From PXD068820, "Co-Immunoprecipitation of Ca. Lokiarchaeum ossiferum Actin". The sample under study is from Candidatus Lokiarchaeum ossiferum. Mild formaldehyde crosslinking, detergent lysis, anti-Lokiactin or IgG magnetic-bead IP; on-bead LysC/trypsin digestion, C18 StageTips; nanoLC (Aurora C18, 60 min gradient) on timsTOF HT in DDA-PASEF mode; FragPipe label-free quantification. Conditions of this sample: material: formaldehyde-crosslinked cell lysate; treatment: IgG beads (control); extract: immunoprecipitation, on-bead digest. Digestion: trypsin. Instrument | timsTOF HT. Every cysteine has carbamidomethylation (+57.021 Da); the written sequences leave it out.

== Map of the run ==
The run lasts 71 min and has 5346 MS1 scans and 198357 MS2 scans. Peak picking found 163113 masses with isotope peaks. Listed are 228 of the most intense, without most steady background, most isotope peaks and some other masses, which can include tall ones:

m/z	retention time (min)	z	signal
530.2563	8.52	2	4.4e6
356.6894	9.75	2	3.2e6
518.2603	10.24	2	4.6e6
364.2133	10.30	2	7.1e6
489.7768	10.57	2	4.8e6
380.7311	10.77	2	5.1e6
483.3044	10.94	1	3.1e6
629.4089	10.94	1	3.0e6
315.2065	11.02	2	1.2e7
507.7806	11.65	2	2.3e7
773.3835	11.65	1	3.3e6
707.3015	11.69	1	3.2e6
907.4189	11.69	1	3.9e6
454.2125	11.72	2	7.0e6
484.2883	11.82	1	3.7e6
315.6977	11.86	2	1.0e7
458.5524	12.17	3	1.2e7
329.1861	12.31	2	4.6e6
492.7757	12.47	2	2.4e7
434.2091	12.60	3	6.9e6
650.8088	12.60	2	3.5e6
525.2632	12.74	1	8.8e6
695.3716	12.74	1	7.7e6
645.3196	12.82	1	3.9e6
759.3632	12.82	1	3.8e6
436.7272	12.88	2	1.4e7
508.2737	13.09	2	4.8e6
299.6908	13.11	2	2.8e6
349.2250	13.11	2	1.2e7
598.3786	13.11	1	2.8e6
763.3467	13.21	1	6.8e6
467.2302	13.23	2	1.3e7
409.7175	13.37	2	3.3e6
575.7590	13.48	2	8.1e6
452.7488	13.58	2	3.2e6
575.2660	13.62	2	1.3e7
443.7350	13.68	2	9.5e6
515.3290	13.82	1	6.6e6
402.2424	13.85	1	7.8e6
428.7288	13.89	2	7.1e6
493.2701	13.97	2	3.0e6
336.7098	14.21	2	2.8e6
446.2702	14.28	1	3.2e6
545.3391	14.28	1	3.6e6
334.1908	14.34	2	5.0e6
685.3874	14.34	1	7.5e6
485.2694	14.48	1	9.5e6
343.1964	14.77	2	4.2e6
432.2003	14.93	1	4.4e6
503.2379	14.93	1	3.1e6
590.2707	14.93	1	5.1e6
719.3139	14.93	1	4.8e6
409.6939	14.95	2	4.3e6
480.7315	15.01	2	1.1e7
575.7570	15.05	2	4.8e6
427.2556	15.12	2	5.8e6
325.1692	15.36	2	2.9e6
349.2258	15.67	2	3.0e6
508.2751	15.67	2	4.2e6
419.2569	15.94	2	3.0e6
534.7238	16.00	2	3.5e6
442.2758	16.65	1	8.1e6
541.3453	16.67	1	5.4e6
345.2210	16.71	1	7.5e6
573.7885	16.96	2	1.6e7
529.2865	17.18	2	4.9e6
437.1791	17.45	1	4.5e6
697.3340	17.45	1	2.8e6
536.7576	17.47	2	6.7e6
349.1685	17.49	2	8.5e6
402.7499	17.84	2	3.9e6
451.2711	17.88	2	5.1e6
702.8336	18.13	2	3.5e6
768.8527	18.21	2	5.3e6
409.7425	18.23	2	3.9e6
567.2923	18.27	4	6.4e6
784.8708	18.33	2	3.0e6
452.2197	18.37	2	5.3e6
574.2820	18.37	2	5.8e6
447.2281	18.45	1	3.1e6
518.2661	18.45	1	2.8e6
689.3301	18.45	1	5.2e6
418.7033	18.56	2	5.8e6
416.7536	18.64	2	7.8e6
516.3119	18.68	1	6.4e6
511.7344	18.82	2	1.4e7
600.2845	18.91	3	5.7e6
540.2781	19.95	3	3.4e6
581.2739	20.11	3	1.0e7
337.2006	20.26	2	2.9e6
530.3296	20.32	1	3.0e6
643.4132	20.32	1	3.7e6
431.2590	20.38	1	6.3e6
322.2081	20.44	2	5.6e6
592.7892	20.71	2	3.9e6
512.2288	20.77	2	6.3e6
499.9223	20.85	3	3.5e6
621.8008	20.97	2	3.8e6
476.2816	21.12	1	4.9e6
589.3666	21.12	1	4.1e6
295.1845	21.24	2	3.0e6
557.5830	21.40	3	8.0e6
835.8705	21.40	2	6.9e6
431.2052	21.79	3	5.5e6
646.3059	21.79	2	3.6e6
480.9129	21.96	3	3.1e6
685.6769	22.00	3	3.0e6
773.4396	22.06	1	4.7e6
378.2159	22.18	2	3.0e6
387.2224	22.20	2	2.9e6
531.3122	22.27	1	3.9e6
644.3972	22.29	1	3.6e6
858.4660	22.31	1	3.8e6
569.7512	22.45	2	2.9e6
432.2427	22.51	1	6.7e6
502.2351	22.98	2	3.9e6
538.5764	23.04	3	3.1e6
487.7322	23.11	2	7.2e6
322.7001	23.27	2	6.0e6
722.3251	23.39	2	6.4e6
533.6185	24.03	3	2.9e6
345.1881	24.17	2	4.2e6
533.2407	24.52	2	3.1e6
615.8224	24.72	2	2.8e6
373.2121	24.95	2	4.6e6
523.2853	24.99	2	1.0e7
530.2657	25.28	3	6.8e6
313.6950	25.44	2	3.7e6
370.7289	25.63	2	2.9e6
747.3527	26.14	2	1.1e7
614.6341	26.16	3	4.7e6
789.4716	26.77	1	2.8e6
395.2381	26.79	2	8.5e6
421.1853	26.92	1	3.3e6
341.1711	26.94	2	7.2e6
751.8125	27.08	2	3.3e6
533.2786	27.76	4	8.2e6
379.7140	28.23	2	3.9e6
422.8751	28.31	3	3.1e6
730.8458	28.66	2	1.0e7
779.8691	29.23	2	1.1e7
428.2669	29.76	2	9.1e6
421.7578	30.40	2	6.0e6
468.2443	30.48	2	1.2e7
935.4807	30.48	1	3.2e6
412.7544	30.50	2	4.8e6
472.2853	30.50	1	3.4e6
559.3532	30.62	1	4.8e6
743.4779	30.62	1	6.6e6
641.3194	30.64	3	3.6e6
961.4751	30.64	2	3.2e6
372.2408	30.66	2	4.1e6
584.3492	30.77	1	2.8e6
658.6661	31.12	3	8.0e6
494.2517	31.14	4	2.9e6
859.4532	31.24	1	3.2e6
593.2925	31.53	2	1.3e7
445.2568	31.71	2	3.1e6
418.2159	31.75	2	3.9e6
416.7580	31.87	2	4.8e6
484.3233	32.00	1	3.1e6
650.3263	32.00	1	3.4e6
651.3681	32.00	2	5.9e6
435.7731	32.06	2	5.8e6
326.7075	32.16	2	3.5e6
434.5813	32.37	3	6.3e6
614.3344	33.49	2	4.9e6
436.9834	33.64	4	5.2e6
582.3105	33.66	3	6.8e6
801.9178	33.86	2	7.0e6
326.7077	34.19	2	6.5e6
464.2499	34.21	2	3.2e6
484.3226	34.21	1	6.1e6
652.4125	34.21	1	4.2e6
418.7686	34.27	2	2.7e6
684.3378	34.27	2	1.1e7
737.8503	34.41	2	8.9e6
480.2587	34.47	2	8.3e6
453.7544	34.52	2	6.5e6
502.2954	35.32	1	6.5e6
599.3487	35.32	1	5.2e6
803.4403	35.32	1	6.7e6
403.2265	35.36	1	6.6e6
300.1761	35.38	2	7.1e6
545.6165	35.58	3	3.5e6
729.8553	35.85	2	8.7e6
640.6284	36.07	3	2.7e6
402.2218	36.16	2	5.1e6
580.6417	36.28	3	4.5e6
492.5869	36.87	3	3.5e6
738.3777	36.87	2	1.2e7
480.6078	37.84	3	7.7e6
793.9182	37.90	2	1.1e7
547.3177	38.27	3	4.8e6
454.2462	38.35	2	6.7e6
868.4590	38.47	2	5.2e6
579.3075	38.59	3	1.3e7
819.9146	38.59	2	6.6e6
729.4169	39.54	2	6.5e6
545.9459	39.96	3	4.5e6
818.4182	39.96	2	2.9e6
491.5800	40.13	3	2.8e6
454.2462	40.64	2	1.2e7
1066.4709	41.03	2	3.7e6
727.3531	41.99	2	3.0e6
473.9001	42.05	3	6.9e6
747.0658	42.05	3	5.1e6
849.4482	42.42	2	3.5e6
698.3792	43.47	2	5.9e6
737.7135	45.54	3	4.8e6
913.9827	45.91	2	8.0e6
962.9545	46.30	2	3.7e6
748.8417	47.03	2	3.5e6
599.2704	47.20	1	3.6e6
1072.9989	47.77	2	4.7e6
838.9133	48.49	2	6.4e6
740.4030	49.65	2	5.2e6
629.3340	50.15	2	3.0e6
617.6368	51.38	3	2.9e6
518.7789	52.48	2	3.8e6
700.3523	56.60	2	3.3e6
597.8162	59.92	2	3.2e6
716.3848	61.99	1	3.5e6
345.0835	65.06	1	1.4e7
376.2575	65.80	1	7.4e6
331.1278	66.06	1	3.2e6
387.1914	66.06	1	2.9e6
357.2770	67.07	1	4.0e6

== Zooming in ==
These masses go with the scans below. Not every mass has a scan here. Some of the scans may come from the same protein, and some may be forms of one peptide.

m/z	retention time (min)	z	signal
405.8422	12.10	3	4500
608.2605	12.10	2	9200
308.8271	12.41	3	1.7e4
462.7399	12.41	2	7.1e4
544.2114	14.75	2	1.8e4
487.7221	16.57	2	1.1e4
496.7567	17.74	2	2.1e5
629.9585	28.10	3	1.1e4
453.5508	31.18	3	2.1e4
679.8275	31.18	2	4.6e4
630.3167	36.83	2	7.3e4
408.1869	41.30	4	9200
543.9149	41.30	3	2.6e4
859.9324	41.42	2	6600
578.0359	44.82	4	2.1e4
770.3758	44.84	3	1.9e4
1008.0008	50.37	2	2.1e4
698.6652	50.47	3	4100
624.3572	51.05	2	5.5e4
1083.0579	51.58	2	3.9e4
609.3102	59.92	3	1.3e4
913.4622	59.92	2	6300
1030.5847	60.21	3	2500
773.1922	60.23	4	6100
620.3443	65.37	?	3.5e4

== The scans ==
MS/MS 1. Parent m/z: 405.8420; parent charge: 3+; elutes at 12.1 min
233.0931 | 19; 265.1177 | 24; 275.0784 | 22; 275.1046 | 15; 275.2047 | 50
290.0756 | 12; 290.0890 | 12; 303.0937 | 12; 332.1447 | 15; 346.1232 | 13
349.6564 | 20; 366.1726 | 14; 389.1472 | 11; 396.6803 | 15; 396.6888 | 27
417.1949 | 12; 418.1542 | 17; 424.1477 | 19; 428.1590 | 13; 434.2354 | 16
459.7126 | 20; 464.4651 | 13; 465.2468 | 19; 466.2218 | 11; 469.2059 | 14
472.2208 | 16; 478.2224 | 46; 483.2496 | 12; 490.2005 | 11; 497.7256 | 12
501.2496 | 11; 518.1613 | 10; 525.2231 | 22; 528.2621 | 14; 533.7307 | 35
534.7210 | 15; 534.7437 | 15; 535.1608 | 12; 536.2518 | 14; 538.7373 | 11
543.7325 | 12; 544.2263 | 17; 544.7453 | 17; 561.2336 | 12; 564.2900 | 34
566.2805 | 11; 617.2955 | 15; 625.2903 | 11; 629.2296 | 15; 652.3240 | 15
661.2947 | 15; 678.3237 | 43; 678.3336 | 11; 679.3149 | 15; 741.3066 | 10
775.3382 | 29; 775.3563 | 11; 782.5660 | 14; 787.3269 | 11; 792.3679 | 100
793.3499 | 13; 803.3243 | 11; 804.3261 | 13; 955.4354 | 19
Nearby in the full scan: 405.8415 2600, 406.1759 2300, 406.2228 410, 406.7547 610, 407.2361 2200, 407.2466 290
Peptide call: MEYNNCEKK (firm, 99%)
Protein: FAD-binding PCMH-type domain-containing protein (NEF87_004856, A0ABY6I174)
Marked peaks: 233.0931 is a2, 275.2047 is y2, 396.6888 is y6^2+, 424.1477 is b3, 469.2059 is y7-H2O^2+, 478.2224 is y7^2+, 533.7307 is y8-H2O^2+, 564.2900 is y4, 661.2947 is y5-NH3, 678.3237 is y5, 775.3382 is y6-NH3, 792.3679 is y6, 955.4354 is y7

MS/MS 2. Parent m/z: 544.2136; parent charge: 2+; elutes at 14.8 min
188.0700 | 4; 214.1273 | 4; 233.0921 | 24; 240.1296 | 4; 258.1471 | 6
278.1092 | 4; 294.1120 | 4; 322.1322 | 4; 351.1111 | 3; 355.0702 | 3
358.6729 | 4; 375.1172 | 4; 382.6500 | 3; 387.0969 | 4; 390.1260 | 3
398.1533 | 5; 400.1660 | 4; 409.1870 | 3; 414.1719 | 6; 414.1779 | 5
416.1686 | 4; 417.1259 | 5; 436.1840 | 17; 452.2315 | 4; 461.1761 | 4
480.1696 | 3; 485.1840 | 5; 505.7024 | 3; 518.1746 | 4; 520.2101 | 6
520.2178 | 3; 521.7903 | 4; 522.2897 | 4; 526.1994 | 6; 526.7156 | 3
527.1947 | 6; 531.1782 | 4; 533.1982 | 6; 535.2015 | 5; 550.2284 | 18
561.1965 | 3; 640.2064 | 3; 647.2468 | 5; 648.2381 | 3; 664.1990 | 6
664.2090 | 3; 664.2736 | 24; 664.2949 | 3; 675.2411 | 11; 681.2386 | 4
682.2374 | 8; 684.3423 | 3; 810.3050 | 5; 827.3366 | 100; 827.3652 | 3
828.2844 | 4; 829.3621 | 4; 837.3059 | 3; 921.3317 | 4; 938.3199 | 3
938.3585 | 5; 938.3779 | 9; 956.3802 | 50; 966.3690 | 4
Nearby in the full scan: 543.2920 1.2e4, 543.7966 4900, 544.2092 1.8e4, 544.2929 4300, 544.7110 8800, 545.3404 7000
Relative to scan 1, the neutral mass is about 128.09 Da lighter. Shifted by that mass, divided by the ion's charge: scan 1's y5 to 550.2284 (y4 here), y6 to 664.2736 (y5 here), y7 to 827.3366 (y6 here), y7^2+ to 414.1719 (y6^2+ here).
Peptide call: MEYNNCEK (firm, 99%)
Protein: FAD-binding PCMH-type domain-containing protein (NEF87_004856, A0ABY6I174)
Marked peaks: 258.1471 is y2-H2O, 414.1719 is y6^2+, 436.1840 is y3, 533.1982 is y4-NH3, 550.2284 is y4, 647.2468 is y5-NH3, 664.2736 is y5, 810.3050 is y6-NH3, 827.3366 is y6, 956.3802 is y7

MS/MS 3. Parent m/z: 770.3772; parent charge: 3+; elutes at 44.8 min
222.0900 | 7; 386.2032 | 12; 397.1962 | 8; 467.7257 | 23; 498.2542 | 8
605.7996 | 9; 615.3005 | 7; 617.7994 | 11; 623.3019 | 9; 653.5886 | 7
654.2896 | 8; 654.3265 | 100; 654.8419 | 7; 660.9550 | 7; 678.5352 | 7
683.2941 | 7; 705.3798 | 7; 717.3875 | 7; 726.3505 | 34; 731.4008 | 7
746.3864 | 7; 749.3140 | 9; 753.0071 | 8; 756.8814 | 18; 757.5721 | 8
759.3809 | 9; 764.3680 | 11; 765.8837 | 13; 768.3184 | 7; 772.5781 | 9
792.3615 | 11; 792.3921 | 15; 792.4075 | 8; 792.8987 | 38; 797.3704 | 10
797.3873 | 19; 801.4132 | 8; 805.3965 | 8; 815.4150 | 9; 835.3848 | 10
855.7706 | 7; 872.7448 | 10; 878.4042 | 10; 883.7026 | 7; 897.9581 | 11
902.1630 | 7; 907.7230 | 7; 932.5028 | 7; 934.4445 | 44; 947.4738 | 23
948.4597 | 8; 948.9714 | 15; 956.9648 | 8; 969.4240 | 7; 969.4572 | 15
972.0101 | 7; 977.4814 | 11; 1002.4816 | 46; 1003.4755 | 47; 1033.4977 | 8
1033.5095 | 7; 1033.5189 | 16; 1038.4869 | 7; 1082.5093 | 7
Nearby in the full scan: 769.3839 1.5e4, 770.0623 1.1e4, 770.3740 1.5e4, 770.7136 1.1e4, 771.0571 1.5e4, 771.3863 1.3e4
Peptide call: GWINYRPDPYIHAPMTYSK (firm, 99%)
Protein: FAD-binding PCMH-type domain-containing protein (NEF87_004856, A0ABY6I174)
Marked peaks: 467.7257 is y8^2+, 498.2542 is y4, 605.7996 is y10^2+, 654.3265 is y11^2+, 726.3505 is y6, 756.8814 is b12^2+, 764.3680 is parent-H2O^3+, 792.3921 is b13^2+, 797.3873 is y7, 934.4445 is y8, 956.9648 is b16^2+, 1002.4816 is b8, 1033.5095 is y17^2+, 1038.4869 is b17^2+, 1082.5093 is b9-NH3

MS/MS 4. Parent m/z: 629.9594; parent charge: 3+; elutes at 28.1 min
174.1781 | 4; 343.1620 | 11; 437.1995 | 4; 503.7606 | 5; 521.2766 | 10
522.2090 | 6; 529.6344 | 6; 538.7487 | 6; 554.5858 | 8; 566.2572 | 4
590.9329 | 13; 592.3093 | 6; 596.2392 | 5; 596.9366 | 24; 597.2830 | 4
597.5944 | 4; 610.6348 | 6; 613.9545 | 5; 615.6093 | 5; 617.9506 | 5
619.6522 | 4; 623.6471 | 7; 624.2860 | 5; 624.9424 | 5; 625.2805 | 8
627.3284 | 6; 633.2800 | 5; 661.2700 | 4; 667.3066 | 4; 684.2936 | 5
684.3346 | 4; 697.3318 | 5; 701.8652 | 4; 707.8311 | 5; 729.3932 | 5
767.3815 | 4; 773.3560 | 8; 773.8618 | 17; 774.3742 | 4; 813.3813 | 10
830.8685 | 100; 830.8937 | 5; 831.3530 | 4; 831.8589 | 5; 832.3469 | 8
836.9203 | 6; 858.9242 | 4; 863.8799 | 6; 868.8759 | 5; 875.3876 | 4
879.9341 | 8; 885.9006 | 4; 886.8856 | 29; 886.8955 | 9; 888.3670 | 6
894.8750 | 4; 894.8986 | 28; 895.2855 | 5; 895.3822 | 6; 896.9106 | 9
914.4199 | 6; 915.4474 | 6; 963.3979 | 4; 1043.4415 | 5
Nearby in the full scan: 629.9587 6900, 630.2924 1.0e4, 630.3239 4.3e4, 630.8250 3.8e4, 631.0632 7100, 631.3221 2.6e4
Peptide call: VQDMNRETTEYCLTK (firm, 99%)
Protein: FAD-binding PCMH-type domain-containing protein (NEF87_004856, A0ABY6I174)
Marked peaks: 343.1620 is b3, 437.1995 is b7^2+, 521.2766 is y4, 596.9366 is y14^3+, 624.2860 is parent-NH3^3+, 667.3066 is y5-NH3, 684.2936 is b11^2+, 684.3346 is y5, 707.8311 is y11^2+, 773.3560 is y12^2+, 813.3813 is y6, 830.8685 is y13^2+, 885.9006 is y14-H2O^2+, 894.8986 is y14^2+, 914.4199 is y7

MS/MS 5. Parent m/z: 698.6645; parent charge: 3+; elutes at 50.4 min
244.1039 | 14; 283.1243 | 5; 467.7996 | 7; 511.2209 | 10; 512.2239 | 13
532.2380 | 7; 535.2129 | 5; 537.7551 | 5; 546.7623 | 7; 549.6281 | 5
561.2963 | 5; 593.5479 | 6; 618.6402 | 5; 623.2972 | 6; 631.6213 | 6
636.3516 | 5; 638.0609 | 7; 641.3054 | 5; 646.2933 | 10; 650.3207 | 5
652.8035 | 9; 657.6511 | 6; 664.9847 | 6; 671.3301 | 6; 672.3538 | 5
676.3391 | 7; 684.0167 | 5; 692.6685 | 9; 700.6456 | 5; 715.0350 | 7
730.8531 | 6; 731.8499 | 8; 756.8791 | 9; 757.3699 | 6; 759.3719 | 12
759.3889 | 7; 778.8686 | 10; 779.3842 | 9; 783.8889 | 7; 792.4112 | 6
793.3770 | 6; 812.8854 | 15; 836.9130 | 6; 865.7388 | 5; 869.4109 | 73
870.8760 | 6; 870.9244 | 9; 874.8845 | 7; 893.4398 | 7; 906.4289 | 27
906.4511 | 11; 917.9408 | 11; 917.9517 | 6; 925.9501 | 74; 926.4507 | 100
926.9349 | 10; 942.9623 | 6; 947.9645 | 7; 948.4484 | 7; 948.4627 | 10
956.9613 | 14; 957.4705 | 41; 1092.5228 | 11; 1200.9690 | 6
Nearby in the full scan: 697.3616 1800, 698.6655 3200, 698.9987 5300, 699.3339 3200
Relative to scan 3, this peptide measures about 215.14 Da lighter. The peaks in common include scan 3's b12^2+ and b16^2+. Shifted by that mass, divided by the ion's charge: that scan's y4 to 283.1243 (y2 here), y6 to 511.2209 (y4 here), y11^2+ to 546.7623 (y9^2+ here), y17^2+ to 925.9501 (y15^2+ here).
Peptide call: GWINYRPDPYIHAPMTY (firm, 99%)
Protein: FAD-binding PCMH-type domain-containing protein (NEF87_004856, A0ABY6I174)
Marked peaks: 244.1039 is b2, 283.1243 is y2, 511.2209 is y4, 537.7551 is y9-H2O^2+, 546.7623 is y9^2+, 623.2972 is b10-NH3^2+, 652.8035 is y11^2+, 692.6685 is parent-H2O^3+, 730.8531 is y12^2+, 756.8791 is b12^2+, 783.8889 is b13-NH3^2+, 869.4109 is y14^2+, 906.4289 is b15^2+, 925.9501 is y15^2+, 926.4507 is y15^2+ M+1, 947.9645 is b16-H2O^2+, 948.4484 is b16-NH3^2+, 948.4627 is b16-H2O^2+ M+1, 956.9613 is b16^2+, 1092.5228 is y9

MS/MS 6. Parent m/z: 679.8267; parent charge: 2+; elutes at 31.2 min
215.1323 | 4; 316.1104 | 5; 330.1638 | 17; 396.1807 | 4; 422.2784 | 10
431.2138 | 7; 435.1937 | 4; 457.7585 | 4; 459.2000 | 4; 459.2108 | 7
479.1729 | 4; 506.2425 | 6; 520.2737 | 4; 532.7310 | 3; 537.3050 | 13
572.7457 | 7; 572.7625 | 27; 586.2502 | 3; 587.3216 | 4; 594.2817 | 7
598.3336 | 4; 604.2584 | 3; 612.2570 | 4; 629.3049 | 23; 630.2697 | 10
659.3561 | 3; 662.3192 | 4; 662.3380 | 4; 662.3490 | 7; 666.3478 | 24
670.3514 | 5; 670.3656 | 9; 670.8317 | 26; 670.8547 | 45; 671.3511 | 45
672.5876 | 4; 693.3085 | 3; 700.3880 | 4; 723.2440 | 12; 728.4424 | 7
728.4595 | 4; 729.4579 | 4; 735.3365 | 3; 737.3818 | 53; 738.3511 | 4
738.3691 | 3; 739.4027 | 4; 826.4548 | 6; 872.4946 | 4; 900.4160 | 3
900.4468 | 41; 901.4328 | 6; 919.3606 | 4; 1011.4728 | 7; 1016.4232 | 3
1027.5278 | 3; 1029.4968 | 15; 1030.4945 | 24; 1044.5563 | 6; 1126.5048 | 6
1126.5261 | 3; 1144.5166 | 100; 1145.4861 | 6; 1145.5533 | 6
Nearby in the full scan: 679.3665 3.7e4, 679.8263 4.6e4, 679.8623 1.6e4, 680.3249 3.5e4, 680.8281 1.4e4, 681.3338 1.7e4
Peptide call: TIDEYAEDFKK (firm, 99%)
Protein: FAD-binding PCMH-type domain-containing protein (NEF87_004856, A0ABY6I174)
Marked peaks: 330.1638 is b3, 422.2784 is y3, 431.2138 is a4, 459.2108 is b4, 506.2425 is y8-H2O^2+, 520.2737 is y4-NH3, 537.3050 is y4, 572.7625 is y9^2+, 604.2584 is b5-H2O, 629.3049 is y10^2+, 666.3478 is y5, 670.8317 is parent-H2O^2+, 693.3085 is b6, 737.3818 is y6, 900.4468 is y7, 919.3606 is b8-H2O, 1011.4728 is y8-H2O, 1029.4968 is y8, 1126.5048 is y9-H2O, 1144.5166 is y9

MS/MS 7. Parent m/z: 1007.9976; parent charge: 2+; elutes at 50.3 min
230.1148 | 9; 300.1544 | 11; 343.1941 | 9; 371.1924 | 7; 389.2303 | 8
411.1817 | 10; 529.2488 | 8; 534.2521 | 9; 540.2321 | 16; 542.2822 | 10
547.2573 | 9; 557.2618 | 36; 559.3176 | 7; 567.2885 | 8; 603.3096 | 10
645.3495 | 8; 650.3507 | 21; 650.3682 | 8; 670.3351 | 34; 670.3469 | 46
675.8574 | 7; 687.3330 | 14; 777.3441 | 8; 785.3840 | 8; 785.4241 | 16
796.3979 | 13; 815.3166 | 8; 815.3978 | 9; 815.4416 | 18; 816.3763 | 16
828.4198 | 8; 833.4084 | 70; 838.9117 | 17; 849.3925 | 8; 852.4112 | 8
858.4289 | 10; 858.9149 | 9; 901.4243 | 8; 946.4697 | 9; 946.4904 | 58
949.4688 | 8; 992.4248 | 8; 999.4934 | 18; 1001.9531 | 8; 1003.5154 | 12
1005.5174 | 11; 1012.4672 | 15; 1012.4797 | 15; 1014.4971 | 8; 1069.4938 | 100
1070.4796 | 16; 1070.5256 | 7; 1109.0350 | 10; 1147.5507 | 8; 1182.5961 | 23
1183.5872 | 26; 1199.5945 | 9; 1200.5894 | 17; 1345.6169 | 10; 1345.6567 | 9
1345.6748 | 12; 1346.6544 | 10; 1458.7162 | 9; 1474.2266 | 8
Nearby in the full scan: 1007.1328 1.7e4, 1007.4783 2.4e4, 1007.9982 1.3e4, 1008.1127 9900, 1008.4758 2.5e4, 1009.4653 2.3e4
Peptide call: GEIQELYIGESNYCLVK (good, 90%)
Protein: dTDP-4-dehydrorhamnose 3,5-epimerase (NEF87_004329, A0ABY6I012)
Marked peaks: 300.1544 is b3, 371.1924 is internal EIQ, 411.1817 is b4-NH3, 540.2321 is b5-NH3, 557.2618 is b5, 670.3351 is b6, 785.3840 is y13-H2O^2+, 796.3979 is y6, 815.3978 is b7-H2O, 816.3763 is b7-NH3, 833.4084 is b7, 858.4289 is y14^2+, 946.4904 is b8, 999.4934 is parent-NH3^2+, 1003.5154 is b9, 1012.4797 is y8, 1069.4938 is y9, 1182.5961 is y10, 1345.6567 is y11, 1346.6544 is y11 M+1, 1458.7162 is y12

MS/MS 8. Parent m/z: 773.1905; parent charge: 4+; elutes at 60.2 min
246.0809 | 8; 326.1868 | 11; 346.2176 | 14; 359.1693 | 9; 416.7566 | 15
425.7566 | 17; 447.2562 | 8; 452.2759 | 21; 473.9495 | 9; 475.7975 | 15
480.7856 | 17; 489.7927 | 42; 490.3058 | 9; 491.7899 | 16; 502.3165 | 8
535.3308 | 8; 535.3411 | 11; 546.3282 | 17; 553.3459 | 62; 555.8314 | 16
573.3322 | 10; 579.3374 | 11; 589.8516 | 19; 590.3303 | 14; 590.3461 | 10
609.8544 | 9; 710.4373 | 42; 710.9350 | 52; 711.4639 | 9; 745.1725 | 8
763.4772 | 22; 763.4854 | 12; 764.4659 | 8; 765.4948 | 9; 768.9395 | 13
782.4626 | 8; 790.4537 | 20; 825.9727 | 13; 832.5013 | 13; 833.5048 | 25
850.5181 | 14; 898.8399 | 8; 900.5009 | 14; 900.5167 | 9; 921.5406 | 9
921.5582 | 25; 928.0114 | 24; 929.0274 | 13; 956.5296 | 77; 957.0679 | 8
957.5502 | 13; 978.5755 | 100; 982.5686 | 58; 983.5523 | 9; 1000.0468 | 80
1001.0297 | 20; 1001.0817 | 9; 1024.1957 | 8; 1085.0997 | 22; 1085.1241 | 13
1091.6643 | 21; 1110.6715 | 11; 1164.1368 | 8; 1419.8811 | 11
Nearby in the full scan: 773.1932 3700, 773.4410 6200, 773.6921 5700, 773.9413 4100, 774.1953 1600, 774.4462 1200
Peptide call: RIPVSPLSAGLSGGFACPVIKPGGVVLDLGR (good, 90%)
Protein: FAD-binding PCMH-type domain-containing protein (NEF87_004856, A0ABY6I174)
Marked peaks: 416.7566 is b8-H2O^2+, 425.7566 is b8^2+, 452.2759 is b9-H2O^2+, 480.7856 is b10-H2O^2+, 489.7927 is b10^2+, 491.7899 is y10^2+, 535.3308 is b5-H2O, 546.3282 is b11^2+, 553.3459 is b5, 555.8314 is y11^2+, 573.3322 is y5, 589.8516 is b12^2+, 609.8544 is b13-NH3^2+, 710.4373 is y14^2+, 710.9350 is y14^2+ M+1, 763.4854 is b7, 768.9395 is parent-NH3^4+, 790.4537 is y15^2+, 825.9727 is y16^2+, 832.5013 is b8-H2O, 850.5181 is b8, 921.5582 is b9, 928.0114 is y18^2+, 956.5296 is y19^2+, 978.5755 is b10, 982.5686 is y10, 1000.0468 is y20^2+, 1085.0997 is y22^2+, 1091.6643 is b11, 1110.6715 is y11, 1164.1368 is y24^2+, 1419.8811 is y14

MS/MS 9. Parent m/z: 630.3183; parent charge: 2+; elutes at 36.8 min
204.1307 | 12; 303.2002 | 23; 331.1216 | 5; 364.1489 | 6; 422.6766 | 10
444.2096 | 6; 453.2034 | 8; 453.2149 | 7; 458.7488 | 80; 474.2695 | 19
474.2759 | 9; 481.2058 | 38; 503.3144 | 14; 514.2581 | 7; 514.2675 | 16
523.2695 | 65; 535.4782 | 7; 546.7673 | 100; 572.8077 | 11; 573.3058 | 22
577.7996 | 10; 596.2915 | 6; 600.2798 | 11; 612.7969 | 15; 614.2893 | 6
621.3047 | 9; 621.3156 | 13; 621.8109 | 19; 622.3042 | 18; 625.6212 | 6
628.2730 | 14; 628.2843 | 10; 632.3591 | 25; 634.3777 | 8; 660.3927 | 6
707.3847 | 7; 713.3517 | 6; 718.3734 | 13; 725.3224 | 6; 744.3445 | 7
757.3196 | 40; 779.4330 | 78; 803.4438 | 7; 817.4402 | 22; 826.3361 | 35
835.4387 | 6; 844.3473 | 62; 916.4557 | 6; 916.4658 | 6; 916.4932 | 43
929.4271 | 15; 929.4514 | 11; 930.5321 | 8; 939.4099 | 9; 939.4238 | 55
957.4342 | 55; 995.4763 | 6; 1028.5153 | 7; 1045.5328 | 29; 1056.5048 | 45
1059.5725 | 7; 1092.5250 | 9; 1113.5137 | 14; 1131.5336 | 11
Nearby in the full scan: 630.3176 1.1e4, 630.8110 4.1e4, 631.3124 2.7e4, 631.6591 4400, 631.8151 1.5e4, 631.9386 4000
Peptide call: DVEHFESIVGK (firm, 99%)
Protein: FAD-binding PCMH-type domain-containing protein (NEF87_004856, A0ABY6I174)
Marked peaks: 204.1307 is y2, 303.2002 is y3, 364.1489 is internal FES, 422.6766 is b7^2+, 458.7488 is y8^2+, 481.2058 is b4, 503.3144 is y5, 514.2675 is y9-H2O^2+, 523.2695 is y9^2+, 572.8077 is y10^2+, 600.2798 is a5, 621.3156 is parent-H2O^2+, 621.8109 is parent-NH3^2+, 628.2730 is b5, 632.3591 is y6, 757.3196 is b6, 779.4330 is y7, 826.3361 is b7-H2O, 844.3473 is b7, 916.4932 is y8, 939.4238 is b8-H2O, 957.4342 is b8, 1028.5153 is y9-NH3, 1045.5328 is y9, 1056.5048 is b9, 1113.5137 is b10

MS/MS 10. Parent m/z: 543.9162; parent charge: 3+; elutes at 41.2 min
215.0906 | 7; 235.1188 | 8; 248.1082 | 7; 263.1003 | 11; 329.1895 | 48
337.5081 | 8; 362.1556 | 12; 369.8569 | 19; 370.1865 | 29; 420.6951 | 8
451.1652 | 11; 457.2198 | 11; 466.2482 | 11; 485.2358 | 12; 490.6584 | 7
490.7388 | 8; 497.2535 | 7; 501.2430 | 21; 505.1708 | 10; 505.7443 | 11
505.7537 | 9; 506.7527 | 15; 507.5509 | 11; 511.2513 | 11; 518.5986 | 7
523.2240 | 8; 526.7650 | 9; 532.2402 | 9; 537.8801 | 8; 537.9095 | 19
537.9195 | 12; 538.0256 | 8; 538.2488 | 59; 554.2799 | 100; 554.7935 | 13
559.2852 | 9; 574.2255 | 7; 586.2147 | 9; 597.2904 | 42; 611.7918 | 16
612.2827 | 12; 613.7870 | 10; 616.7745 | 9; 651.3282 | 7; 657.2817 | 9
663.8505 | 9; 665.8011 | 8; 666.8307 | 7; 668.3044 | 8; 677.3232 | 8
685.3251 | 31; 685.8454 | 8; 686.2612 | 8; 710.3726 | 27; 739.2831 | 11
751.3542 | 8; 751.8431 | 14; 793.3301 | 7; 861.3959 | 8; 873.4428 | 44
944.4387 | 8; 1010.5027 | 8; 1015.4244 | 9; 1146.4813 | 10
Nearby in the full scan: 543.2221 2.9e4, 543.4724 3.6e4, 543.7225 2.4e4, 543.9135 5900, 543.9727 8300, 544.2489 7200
Peptide call: EMFDPHYIMHPGR (firm, 99%)
Protein: FAD-binding PCMH-type domain-containing protein (NEF87_004856, A0ABY6I174)
Marked peaks: 235.1188 is internal PH, 263.1003 is internal FD, 329.1895 is y3, 457.2198 is y11^3+, 466.2482 is y4, 505.1708 is b4-H2O, 505.7537 is y8^2+, 537.9095 is parent-H2O^3+, 538.2488 is parent-NH3^3+, 554.2799 is y9^2+, 597.2904 is y5, 611.7918 is y10^2+, 685.3251 is y11^2+, 710.3726 is y6, 739.2831 is b6-H2O, 873.4428 is y7, 1010.5027 is y8, 1015.4244 is b8-H2O, 1146.4813 is b9-H2O

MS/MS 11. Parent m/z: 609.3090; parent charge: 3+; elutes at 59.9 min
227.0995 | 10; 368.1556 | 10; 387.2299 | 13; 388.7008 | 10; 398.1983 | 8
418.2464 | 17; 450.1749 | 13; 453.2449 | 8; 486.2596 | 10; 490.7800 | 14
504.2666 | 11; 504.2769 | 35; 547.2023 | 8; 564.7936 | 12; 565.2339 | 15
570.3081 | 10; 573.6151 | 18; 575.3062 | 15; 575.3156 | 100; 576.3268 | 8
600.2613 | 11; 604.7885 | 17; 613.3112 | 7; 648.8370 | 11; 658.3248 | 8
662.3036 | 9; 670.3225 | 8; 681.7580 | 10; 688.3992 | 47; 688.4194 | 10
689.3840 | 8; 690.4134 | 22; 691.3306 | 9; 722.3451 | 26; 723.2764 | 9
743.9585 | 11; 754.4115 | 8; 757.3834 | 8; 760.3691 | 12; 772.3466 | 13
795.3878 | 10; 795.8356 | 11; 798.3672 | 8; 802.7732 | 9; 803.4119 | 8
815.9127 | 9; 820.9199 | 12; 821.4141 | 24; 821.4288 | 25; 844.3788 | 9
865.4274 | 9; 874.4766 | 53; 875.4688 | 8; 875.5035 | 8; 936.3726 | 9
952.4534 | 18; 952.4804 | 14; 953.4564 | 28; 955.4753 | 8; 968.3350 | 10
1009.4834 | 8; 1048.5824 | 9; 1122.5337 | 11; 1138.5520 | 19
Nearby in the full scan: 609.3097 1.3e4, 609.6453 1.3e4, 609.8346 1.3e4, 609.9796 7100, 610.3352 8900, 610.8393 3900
Peptide call: KYGFPEVMWIASIER (good, 90%)
Protein: FAD-binding PCMH-type domain-containing protein (NEF87_004856, A0ABY6I174)
Marked peaks: 486.2596 is y4-H2O, 504.2769 is y4, 575.3062 is b5-H2O, 575.3156 is y5, 688.3992 is y6, 722.3451 is b6, 803.4119 is b7-H2O, 821.4141 is b7, 874.4766 is y7, 952.4534 is b8, 1138.5520 is b9

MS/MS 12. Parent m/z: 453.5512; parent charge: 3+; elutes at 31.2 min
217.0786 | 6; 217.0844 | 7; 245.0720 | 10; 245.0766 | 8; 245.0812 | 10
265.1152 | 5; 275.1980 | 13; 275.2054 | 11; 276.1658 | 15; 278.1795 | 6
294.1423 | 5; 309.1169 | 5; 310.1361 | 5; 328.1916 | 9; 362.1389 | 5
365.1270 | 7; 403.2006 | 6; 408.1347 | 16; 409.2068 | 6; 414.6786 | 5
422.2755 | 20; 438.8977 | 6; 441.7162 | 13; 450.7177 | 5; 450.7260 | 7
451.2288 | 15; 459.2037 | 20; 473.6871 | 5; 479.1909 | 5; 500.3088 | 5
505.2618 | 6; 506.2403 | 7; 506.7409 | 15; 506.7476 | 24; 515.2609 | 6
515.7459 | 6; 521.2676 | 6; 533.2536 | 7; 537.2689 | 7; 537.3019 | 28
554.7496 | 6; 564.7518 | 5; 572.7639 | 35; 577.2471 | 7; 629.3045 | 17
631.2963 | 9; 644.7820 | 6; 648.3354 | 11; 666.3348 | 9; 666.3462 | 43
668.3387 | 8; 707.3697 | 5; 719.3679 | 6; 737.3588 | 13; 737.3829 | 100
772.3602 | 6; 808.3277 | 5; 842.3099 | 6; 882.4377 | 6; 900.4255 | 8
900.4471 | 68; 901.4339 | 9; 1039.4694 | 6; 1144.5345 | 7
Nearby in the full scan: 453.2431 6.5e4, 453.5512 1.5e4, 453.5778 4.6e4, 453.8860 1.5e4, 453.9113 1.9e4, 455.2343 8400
Same neutral mass as scan 6, in a different charge state and at about the same time. The peaks in common include that scan's b4, y3, y4, y5, y6, y7, y9^2+ and y10^2+.
Peptide call: TIDEYAEDFKK (firm, 99%)
Protein: FAD-binding PCMH-type domain-containing protein (NEF87_004856, A0ABY6I174)
Marked peaks: 245.0766 is internal DE, 275.2054 is y2, 422.2755 is y3, 441.7162 is y7-H2O^2+, 450.7260 is y7^2+, 459.2037 is b4, 506.2403 is y8-H2O^2+, 506.7409 is y8-NH3^2+, 537.3019 is y4, 572.7639 is y9^2+, 629.3045 is y10^2+, 648.3354 is y5-H2O, 666.3462 is y5, 719.3679 is y6-H2O, 737.3829 is y6, 882.4377 is y7-H2O, 900.4471 is y7

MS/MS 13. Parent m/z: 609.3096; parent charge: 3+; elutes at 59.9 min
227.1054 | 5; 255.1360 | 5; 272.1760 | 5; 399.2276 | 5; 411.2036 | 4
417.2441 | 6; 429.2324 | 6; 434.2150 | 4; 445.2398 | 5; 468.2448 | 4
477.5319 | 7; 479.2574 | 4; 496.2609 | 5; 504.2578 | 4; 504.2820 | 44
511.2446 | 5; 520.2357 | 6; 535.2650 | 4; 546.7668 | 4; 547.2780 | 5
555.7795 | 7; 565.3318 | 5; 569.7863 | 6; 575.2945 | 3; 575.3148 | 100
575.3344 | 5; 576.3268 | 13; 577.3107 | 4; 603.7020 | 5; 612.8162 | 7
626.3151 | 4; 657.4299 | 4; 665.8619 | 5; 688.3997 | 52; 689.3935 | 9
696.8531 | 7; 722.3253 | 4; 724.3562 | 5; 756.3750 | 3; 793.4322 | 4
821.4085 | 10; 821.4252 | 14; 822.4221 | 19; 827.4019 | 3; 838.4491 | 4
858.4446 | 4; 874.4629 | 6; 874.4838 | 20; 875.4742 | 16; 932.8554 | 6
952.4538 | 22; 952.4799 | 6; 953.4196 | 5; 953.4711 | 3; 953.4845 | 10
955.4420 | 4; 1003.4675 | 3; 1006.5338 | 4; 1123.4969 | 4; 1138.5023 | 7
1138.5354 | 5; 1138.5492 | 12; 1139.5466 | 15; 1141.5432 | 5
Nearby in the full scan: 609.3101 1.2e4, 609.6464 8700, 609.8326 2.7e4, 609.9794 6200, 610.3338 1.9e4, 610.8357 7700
Same precursor as scan 11 and at about the same time. Shared peaks include that scan's b7, b8, b9, y4, y5, y6 and y7.
Peptide call: KYGFPEVMWIASIER (firm, 99%)
Protein: FAD-binding PCMH-type domain-containing protein (NEF87_004856, A0ABY6I174)
Marked peaks: 399.2276 is y3-H2O, 417.2441 is y3, 429.2324 is y7-NH3^2+, 496.2609 is b4, 504.2820 is y4, 575.2945 is b5-H2O, 575.3148 is y5, 626.3151 is b10^2+, 688.3997 is y6, 756.3750 is internal PEVMWI, 821.4252 is b7, 874.4838 is y7, 952.4538 is b8, 1138.5354 is b9

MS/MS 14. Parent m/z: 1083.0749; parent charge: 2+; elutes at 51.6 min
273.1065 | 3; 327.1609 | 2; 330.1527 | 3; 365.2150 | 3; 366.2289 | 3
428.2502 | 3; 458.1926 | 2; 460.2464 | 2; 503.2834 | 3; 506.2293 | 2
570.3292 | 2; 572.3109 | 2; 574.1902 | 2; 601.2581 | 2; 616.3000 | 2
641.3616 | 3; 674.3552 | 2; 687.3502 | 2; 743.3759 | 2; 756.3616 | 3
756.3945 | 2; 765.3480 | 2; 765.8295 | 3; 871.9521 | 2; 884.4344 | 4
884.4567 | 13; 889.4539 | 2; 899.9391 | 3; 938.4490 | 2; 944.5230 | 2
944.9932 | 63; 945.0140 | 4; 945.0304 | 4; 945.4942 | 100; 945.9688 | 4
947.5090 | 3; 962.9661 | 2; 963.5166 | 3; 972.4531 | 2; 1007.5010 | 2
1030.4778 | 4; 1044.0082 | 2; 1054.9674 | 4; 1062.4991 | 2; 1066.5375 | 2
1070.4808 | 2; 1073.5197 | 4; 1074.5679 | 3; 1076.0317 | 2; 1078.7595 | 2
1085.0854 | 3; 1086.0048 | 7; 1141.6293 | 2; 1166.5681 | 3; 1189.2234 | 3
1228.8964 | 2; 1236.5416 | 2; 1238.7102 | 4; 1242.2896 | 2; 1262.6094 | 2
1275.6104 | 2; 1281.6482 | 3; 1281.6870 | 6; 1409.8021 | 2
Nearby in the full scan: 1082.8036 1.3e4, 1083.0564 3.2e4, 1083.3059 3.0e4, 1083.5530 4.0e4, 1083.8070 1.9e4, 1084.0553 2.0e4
Peptide call: YIPPVADGAPPAATVLGDGIDR (good, 90%)
Protein: FAD-binding PCMH-type domain-containing protein (NEF87_004856, A0ABY6I174)
Marked peaks: 460.2464 is y4, 570.3292 is b5, 641.3616 is b6, 756.3945 is b7, 884.4567 is b9, 944.9932 is y20^2+, 945.4942 is y9, 1074.5679 is parent-NH3^2+, 1281.6870 is y13

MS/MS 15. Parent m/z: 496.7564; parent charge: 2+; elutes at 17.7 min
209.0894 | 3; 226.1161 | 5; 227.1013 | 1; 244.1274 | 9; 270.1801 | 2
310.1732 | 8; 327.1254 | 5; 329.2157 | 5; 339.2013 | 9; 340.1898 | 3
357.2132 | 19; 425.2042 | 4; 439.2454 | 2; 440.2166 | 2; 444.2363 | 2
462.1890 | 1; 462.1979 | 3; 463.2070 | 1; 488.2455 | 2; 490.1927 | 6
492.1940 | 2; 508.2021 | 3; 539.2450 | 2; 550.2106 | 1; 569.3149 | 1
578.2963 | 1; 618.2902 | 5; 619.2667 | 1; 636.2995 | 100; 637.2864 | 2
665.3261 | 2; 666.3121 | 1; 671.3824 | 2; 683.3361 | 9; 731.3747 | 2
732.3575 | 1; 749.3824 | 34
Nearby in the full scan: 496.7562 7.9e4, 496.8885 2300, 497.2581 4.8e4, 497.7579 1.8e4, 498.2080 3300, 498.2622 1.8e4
Peptide call: DKIPNDYK (firm, 99%)
Protein: FAD-binding PCMH-type domain-containing protein (NEF87_004856, A0ABY6I174)
Marked peaks: 226.1161 is b2-H2O, 227.1013 is b2-NH3, 244.1274 is b2, 310.1732 is y2, 329.2157 is a3, 339.2013 is b3-H2O, 340.1898 is b3-NH3, 357.2132 is b3, 425.2042 is y3, 439.2454 is y7^2+, 440.2166 is internal IPND, 488.2455 is parent-NH3^2+, 490.1927 is internal PNDY, 539.2450 is y4, 618.2902 is y5-H2O, 619.2667 is y5-NH3, 636.2995 is y5, 665.3261 is b6-H2O, 666.3121 is b6-NH3, 683.3361 is b6, 731.3747 is y6-H2O, 732.3575 is y6-NH3, 749.3824 is y6

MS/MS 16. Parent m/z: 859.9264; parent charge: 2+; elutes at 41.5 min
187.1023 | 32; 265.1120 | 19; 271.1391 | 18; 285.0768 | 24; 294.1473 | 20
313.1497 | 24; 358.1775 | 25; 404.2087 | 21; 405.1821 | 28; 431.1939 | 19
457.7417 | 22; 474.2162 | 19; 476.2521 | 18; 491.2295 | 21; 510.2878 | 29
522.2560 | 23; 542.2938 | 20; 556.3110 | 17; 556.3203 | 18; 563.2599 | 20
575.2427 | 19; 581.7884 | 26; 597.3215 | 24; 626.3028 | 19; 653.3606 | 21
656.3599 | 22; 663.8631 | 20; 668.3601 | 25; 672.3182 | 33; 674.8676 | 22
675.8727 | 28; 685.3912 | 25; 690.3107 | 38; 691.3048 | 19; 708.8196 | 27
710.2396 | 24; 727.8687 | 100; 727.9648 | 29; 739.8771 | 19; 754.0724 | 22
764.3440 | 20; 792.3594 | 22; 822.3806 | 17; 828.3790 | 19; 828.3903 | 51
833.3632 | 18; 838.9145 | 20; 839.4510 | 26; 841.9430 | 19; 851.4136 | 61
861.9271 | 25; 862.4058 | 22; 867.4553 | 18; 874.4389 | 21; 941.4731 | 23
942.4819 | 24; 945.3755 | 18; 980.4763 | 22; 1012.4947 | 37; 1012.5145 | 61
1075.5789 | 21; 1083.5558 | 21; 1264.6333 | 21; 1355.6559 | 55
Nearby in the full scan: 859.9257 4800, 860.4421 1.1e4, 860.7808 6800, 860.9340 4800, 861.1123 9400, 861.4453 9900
Peptide call: TYVSANAAICASYLSK (firm, 99%)
Protein: FAD-binding PCMH-type domain-containing protein (NEF87_004856, A0ABY6I174)
Marked peaks: 510.2878 is y4, 522.2560 is b5, 597.3215 is y5, 626.3028 is y12-NH3^2+, 668.3601 is y6, 690.3107 is b7-NH3, 727.8687 is y14^2+, 828.3903 is y7, 851.4136 is parent-NH3^2+, 874.4389 is b9-NH3, 941.4731 is y8, 942.4819 is y8 M+1, 1012.5145 is y9, 1083.5558 is y10, 1355.6559 is y13

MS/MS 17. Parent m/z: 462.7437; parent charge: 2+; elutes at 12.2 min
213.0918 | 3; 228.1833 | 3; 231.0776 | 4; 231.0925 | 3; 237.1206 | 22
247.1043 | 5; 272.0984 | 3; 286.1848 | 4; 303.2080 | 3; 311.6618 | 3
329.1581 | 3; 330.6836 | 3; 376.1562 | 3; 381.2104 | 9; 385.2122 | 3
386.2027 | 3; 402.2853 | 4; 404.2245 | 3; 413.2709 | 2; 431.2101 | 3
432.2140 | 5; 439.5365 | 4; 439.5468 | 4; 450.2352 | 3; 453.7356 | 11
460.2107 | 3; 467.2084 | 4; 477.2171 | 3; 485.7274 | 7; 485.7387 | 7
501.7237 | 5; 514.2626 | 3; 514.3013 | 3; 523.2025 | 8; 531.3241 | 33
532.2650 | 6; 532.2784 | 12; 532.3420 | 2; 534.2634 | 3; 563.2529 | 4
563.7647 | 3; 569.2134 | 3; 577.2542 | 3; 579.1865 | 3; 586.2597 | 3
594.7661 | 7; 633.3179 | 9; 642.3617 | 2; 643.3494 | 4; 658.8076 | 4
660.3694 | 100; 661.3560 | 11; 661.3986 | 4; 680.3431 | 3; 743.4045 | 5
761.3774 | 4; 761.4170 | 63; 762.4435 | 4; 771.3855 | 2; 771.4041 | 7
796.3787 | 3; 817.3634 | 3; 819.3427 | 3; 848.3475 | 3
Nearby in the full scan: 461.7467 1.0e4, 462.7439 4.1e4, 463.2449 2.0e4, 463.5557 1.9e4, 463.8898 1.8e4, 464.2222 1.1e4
Peptide call: YTEEVRK (firm, 99%)
Protein: FAD-binding PCMH-type domain-containing protein (NEF87_004856, A0ABY6I174)
Marked peaks: 237.1206 is a2, 247.1043 is b2-H2O, 286.1848 is y2-NH3, 303.2080 is y2, 330.6836 is y5^2+, 376.1562 is b3-H2O, 381.2104 is y6^2+, 402.2853 is y3, 453.7356 is parent-H2O^2+, 514.2626 is internal EEVR, 514.3013 is y4-NH3, 523.2025 is b4, 531.3241 is y4, 642.3617 is y5-H2O, 643.3494 is y5-NH3, 660.3694 is y5, 743.4045 is y6-H2O, 761.4170 is y6

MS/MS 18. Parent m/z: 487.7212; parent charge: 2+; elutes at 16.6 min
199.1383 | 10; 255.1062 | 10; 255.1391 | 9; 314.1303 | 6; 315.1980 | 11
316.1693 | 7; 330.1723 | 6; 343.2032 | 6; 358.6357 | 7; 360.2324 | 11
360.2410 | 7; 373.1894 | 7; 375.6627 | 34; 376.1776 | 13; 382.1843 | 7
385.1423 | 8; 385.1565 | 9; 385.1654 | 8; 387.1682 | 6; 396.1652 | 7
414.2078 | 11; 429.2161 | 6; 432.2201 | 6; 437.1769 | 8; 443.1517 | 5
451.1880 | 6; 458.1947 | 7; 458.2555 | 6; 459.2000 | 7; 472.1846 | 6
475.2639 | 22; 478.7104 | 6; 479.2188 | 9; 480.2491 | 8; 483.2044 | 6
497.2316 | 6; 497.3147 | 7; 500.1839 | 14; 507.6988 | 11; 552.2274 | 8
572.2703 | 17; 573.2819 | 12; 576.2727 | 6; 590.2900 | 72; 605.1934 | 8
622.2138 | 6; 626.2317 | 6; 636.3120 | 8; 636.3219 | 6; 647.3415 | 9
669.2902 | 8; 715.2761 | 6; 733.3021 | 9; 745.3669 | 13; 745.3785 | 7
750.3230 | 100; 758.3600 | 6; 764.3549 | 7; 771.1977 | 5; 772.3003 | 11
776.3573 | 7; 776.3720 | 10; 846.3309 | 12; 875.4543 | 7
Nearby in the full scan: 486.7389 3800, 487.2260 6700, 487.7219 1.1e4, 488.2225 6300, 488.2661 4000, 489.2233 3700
Peptide call: [Gln->pyro-Glu]-QICDDRGK (good, 90%)
Protein: dTDP-4-dehydrorhamnose 3,5-epimerase (NEF87_004329, A0ABY6I012)
Marked peaks: 343.2032 is y3-NH3, 360.2324 is y3, 375.6627 is y6^2+, 385.1565 is b3, 472.1846 is a4, 475.2639 is y4, 478.7104 is parent-H2O^2+, 500.1839 is b4, 572.2703 is y5-H2O, 590.2900 is y5, 733.3021 is y6-NH3, 750.3230 is y6

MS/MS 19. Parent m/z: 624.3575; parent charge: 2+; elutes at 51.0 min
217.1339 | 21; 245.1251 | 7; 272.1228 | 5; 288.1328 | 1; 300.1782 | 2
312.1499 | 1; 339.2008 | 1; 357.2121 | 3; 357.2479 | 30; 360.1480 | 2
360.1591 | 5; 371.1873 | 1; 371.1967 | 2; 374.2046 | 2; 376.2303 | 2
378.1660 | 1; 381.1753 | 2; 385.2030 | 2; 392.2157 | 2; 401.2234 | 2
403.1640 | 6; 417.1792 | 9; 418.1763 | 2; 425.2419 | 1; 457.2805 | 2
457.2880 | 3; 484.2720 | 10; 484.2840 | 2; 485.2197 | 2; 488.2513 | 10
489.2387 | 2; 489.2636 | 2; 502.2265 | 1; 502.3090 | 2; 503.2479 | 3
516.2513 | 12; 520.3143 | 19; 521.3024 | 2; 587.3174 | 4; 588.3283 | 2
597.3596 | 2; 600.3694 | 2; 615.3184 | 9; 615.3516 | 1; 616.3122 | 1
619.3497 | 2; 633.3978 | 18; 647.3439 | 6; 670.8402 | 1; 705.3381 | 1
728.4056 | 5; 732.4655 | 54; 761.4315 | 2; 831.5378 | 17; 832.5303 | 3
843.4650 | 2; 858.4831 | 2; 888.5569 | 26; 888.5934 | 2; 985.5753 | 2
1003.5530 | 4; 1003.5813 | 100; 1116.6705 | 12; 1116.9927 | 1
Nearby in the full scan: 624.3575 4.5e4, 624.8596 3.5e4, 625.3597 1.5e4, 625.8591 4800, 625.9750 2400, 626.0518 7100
Peptide call: MIDGVVIYPLK (firm, 99%)
Protein: dTDP-4-dehydrorhamnose 3,5-epimerase (NEF87_004329, A0ABY6I012)
Marked peaks: 217.1339 is a2, 272.1228 is internal DGV, 357.2479 is y3, 360.1591 is b3, 417.1792 is b4, 488.2513 is a5, 516.2513 is b5, 520.3143 is y4, 615.3184 is b6, 615.3516 is parent-H2O^2+, 633.3978 is y5, 728.4056 is b7, 732.4655 is y6, 831.5378 is y7, 888.5569 is y8, 985.5753 is y9-H2O, 1003.5813 is y9, 1116.6705 is y10

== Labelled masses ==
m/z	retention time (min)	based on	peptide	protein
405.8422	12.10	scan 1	MEYNNCEKK	FAD-binding PCMH-type domain-containing protein (A0ABY6I174)
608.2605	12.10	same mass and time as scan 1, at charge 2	MEYNNCEKK	FAD-binding PCMH-type domain-containing protein (A0ABY6I174)
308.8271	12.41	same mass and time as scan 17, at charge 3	YTEEVRK	FAD-binding PCMH-type domain-containing protein (A0ABY6I174)
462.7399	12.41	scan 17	YTEEVRK	FAD-binding PCMH-type domain-containing protein (A0ABY6I174)
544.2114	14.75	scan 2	MEYNNCEK	FAD-binding PCMH-type domain-containing protein (A0ABY6I174)
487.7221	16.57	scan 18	[Gln->pyro-Glu]-QICDDRGK	dTDP-4-dehydrorhamnose 3,5-epimerase (A0ABY6I012)
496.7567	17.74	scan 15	DKIPNDYK	FAD-binding PCMH-type domain-containing protein (A0ABY6I174)
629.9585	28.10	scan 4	VQDMNRETTEYCLTK	FAD-binding PCMH-type domain-containing protein (A0ABY6I174)
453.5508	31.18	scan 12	TIDEYAEDFKK	FAD-binding PCMH-type domain-containing protein (A0ABY6I174)
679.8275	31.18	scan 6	TIDEYAEDFKK	FAD-binding PCMH-type domain-containing protein (A0ABY6I174)
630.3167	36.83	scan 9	DVEHFESIVGK	FAD-binding PCMH-type domain-containing protein (A0ABY6I174)
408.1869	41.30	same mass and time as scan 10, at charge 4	EMFDPHYIMHPGR	FAD-binding PCMH-type domain-containing protein (A0ABY6I174)
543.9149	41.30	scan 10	EMFDPHYIMHPGR	FAD-binding PCMH-type domain-containing protein (A0ABY6I174)
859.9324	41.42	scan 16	TYVSANAAICASYLSK	FAD-binding PCMH-type domain-containing protein (A0ABY6I174)
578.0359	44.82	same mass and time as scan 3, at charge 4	GWINYRPDPYIHAPMTYSK	FAD-binding PCMH-type domain-containing protein (A0ABY6I174)
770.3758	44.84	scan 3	GWINYRPDPYIHAPMTYSK	FAD-binding PCMH-type domain-containing protein (A0ABY6I174)
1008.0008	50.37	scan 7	GEIQELYIGESNYCLVK	dTDP-4-dehydrorhamnose 3,5-epimerase (A0ABY6I012)
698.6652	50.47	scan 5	GWINYRPDPYIHAPMTY	FAD-binding PCMH-type domain-containing protein (A0ABY6I174)
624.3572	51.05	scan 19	MIDGVVIYPLK	dTDP-4-dehydrorhamnose 3,5-epimerase (A0ABY6I012)
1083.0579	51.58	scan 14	YIPPVADGAPPAATVLGDGIDR	FAD-binding PCMH-type domain-containing protein (A0ABY6I174)
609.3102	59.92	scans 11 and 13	KYGFPEVMWIASIER	FAD-binding PCMH-type domain-containing protein (A0ABY6I174)
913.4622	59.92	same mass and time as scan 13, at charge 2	KYGFPEVMWIASIER	FAD-binding PCMH-type domain-containing protein (A0ABY6I174)
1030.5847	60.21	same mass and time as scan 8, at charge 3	RIPVSPLSAGLSGGFACPVIKPGGVVLDLGR	FAD-binding PCMH-type domain-containing protein (A0ABY6I174)
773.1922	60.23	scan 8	RIPVSPLSAGLSGGFACPVIKPGGVVLDLGR	FAD-binding PCMH-type domain-containing protein (A0ABY6I174)
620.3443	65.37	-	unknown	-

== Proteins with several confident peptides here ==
- Scans 1, 2, 3, 4, 5, 6, 8, 9, 10, 11, 12, 13, 14, 15, 16 and 17: 14 peptides of FAD-binding PCMH-type domain-containing protein (NEF87_004856, A0ABY6I174). These scans cover residues 1-36, 54-60, 69-99, 135-156, 284-291, 321-331, 396-410, 433-466 and 479-491 of its 495 residues.
- Scans 7, 18 and 19: 3 peptides of dTDP-4-dehydrorhamnose 3,5-epimerase (NEF87_004329, A0ABY6I012). These scans cover residues 1-19 and 82-98 of its 149 residues.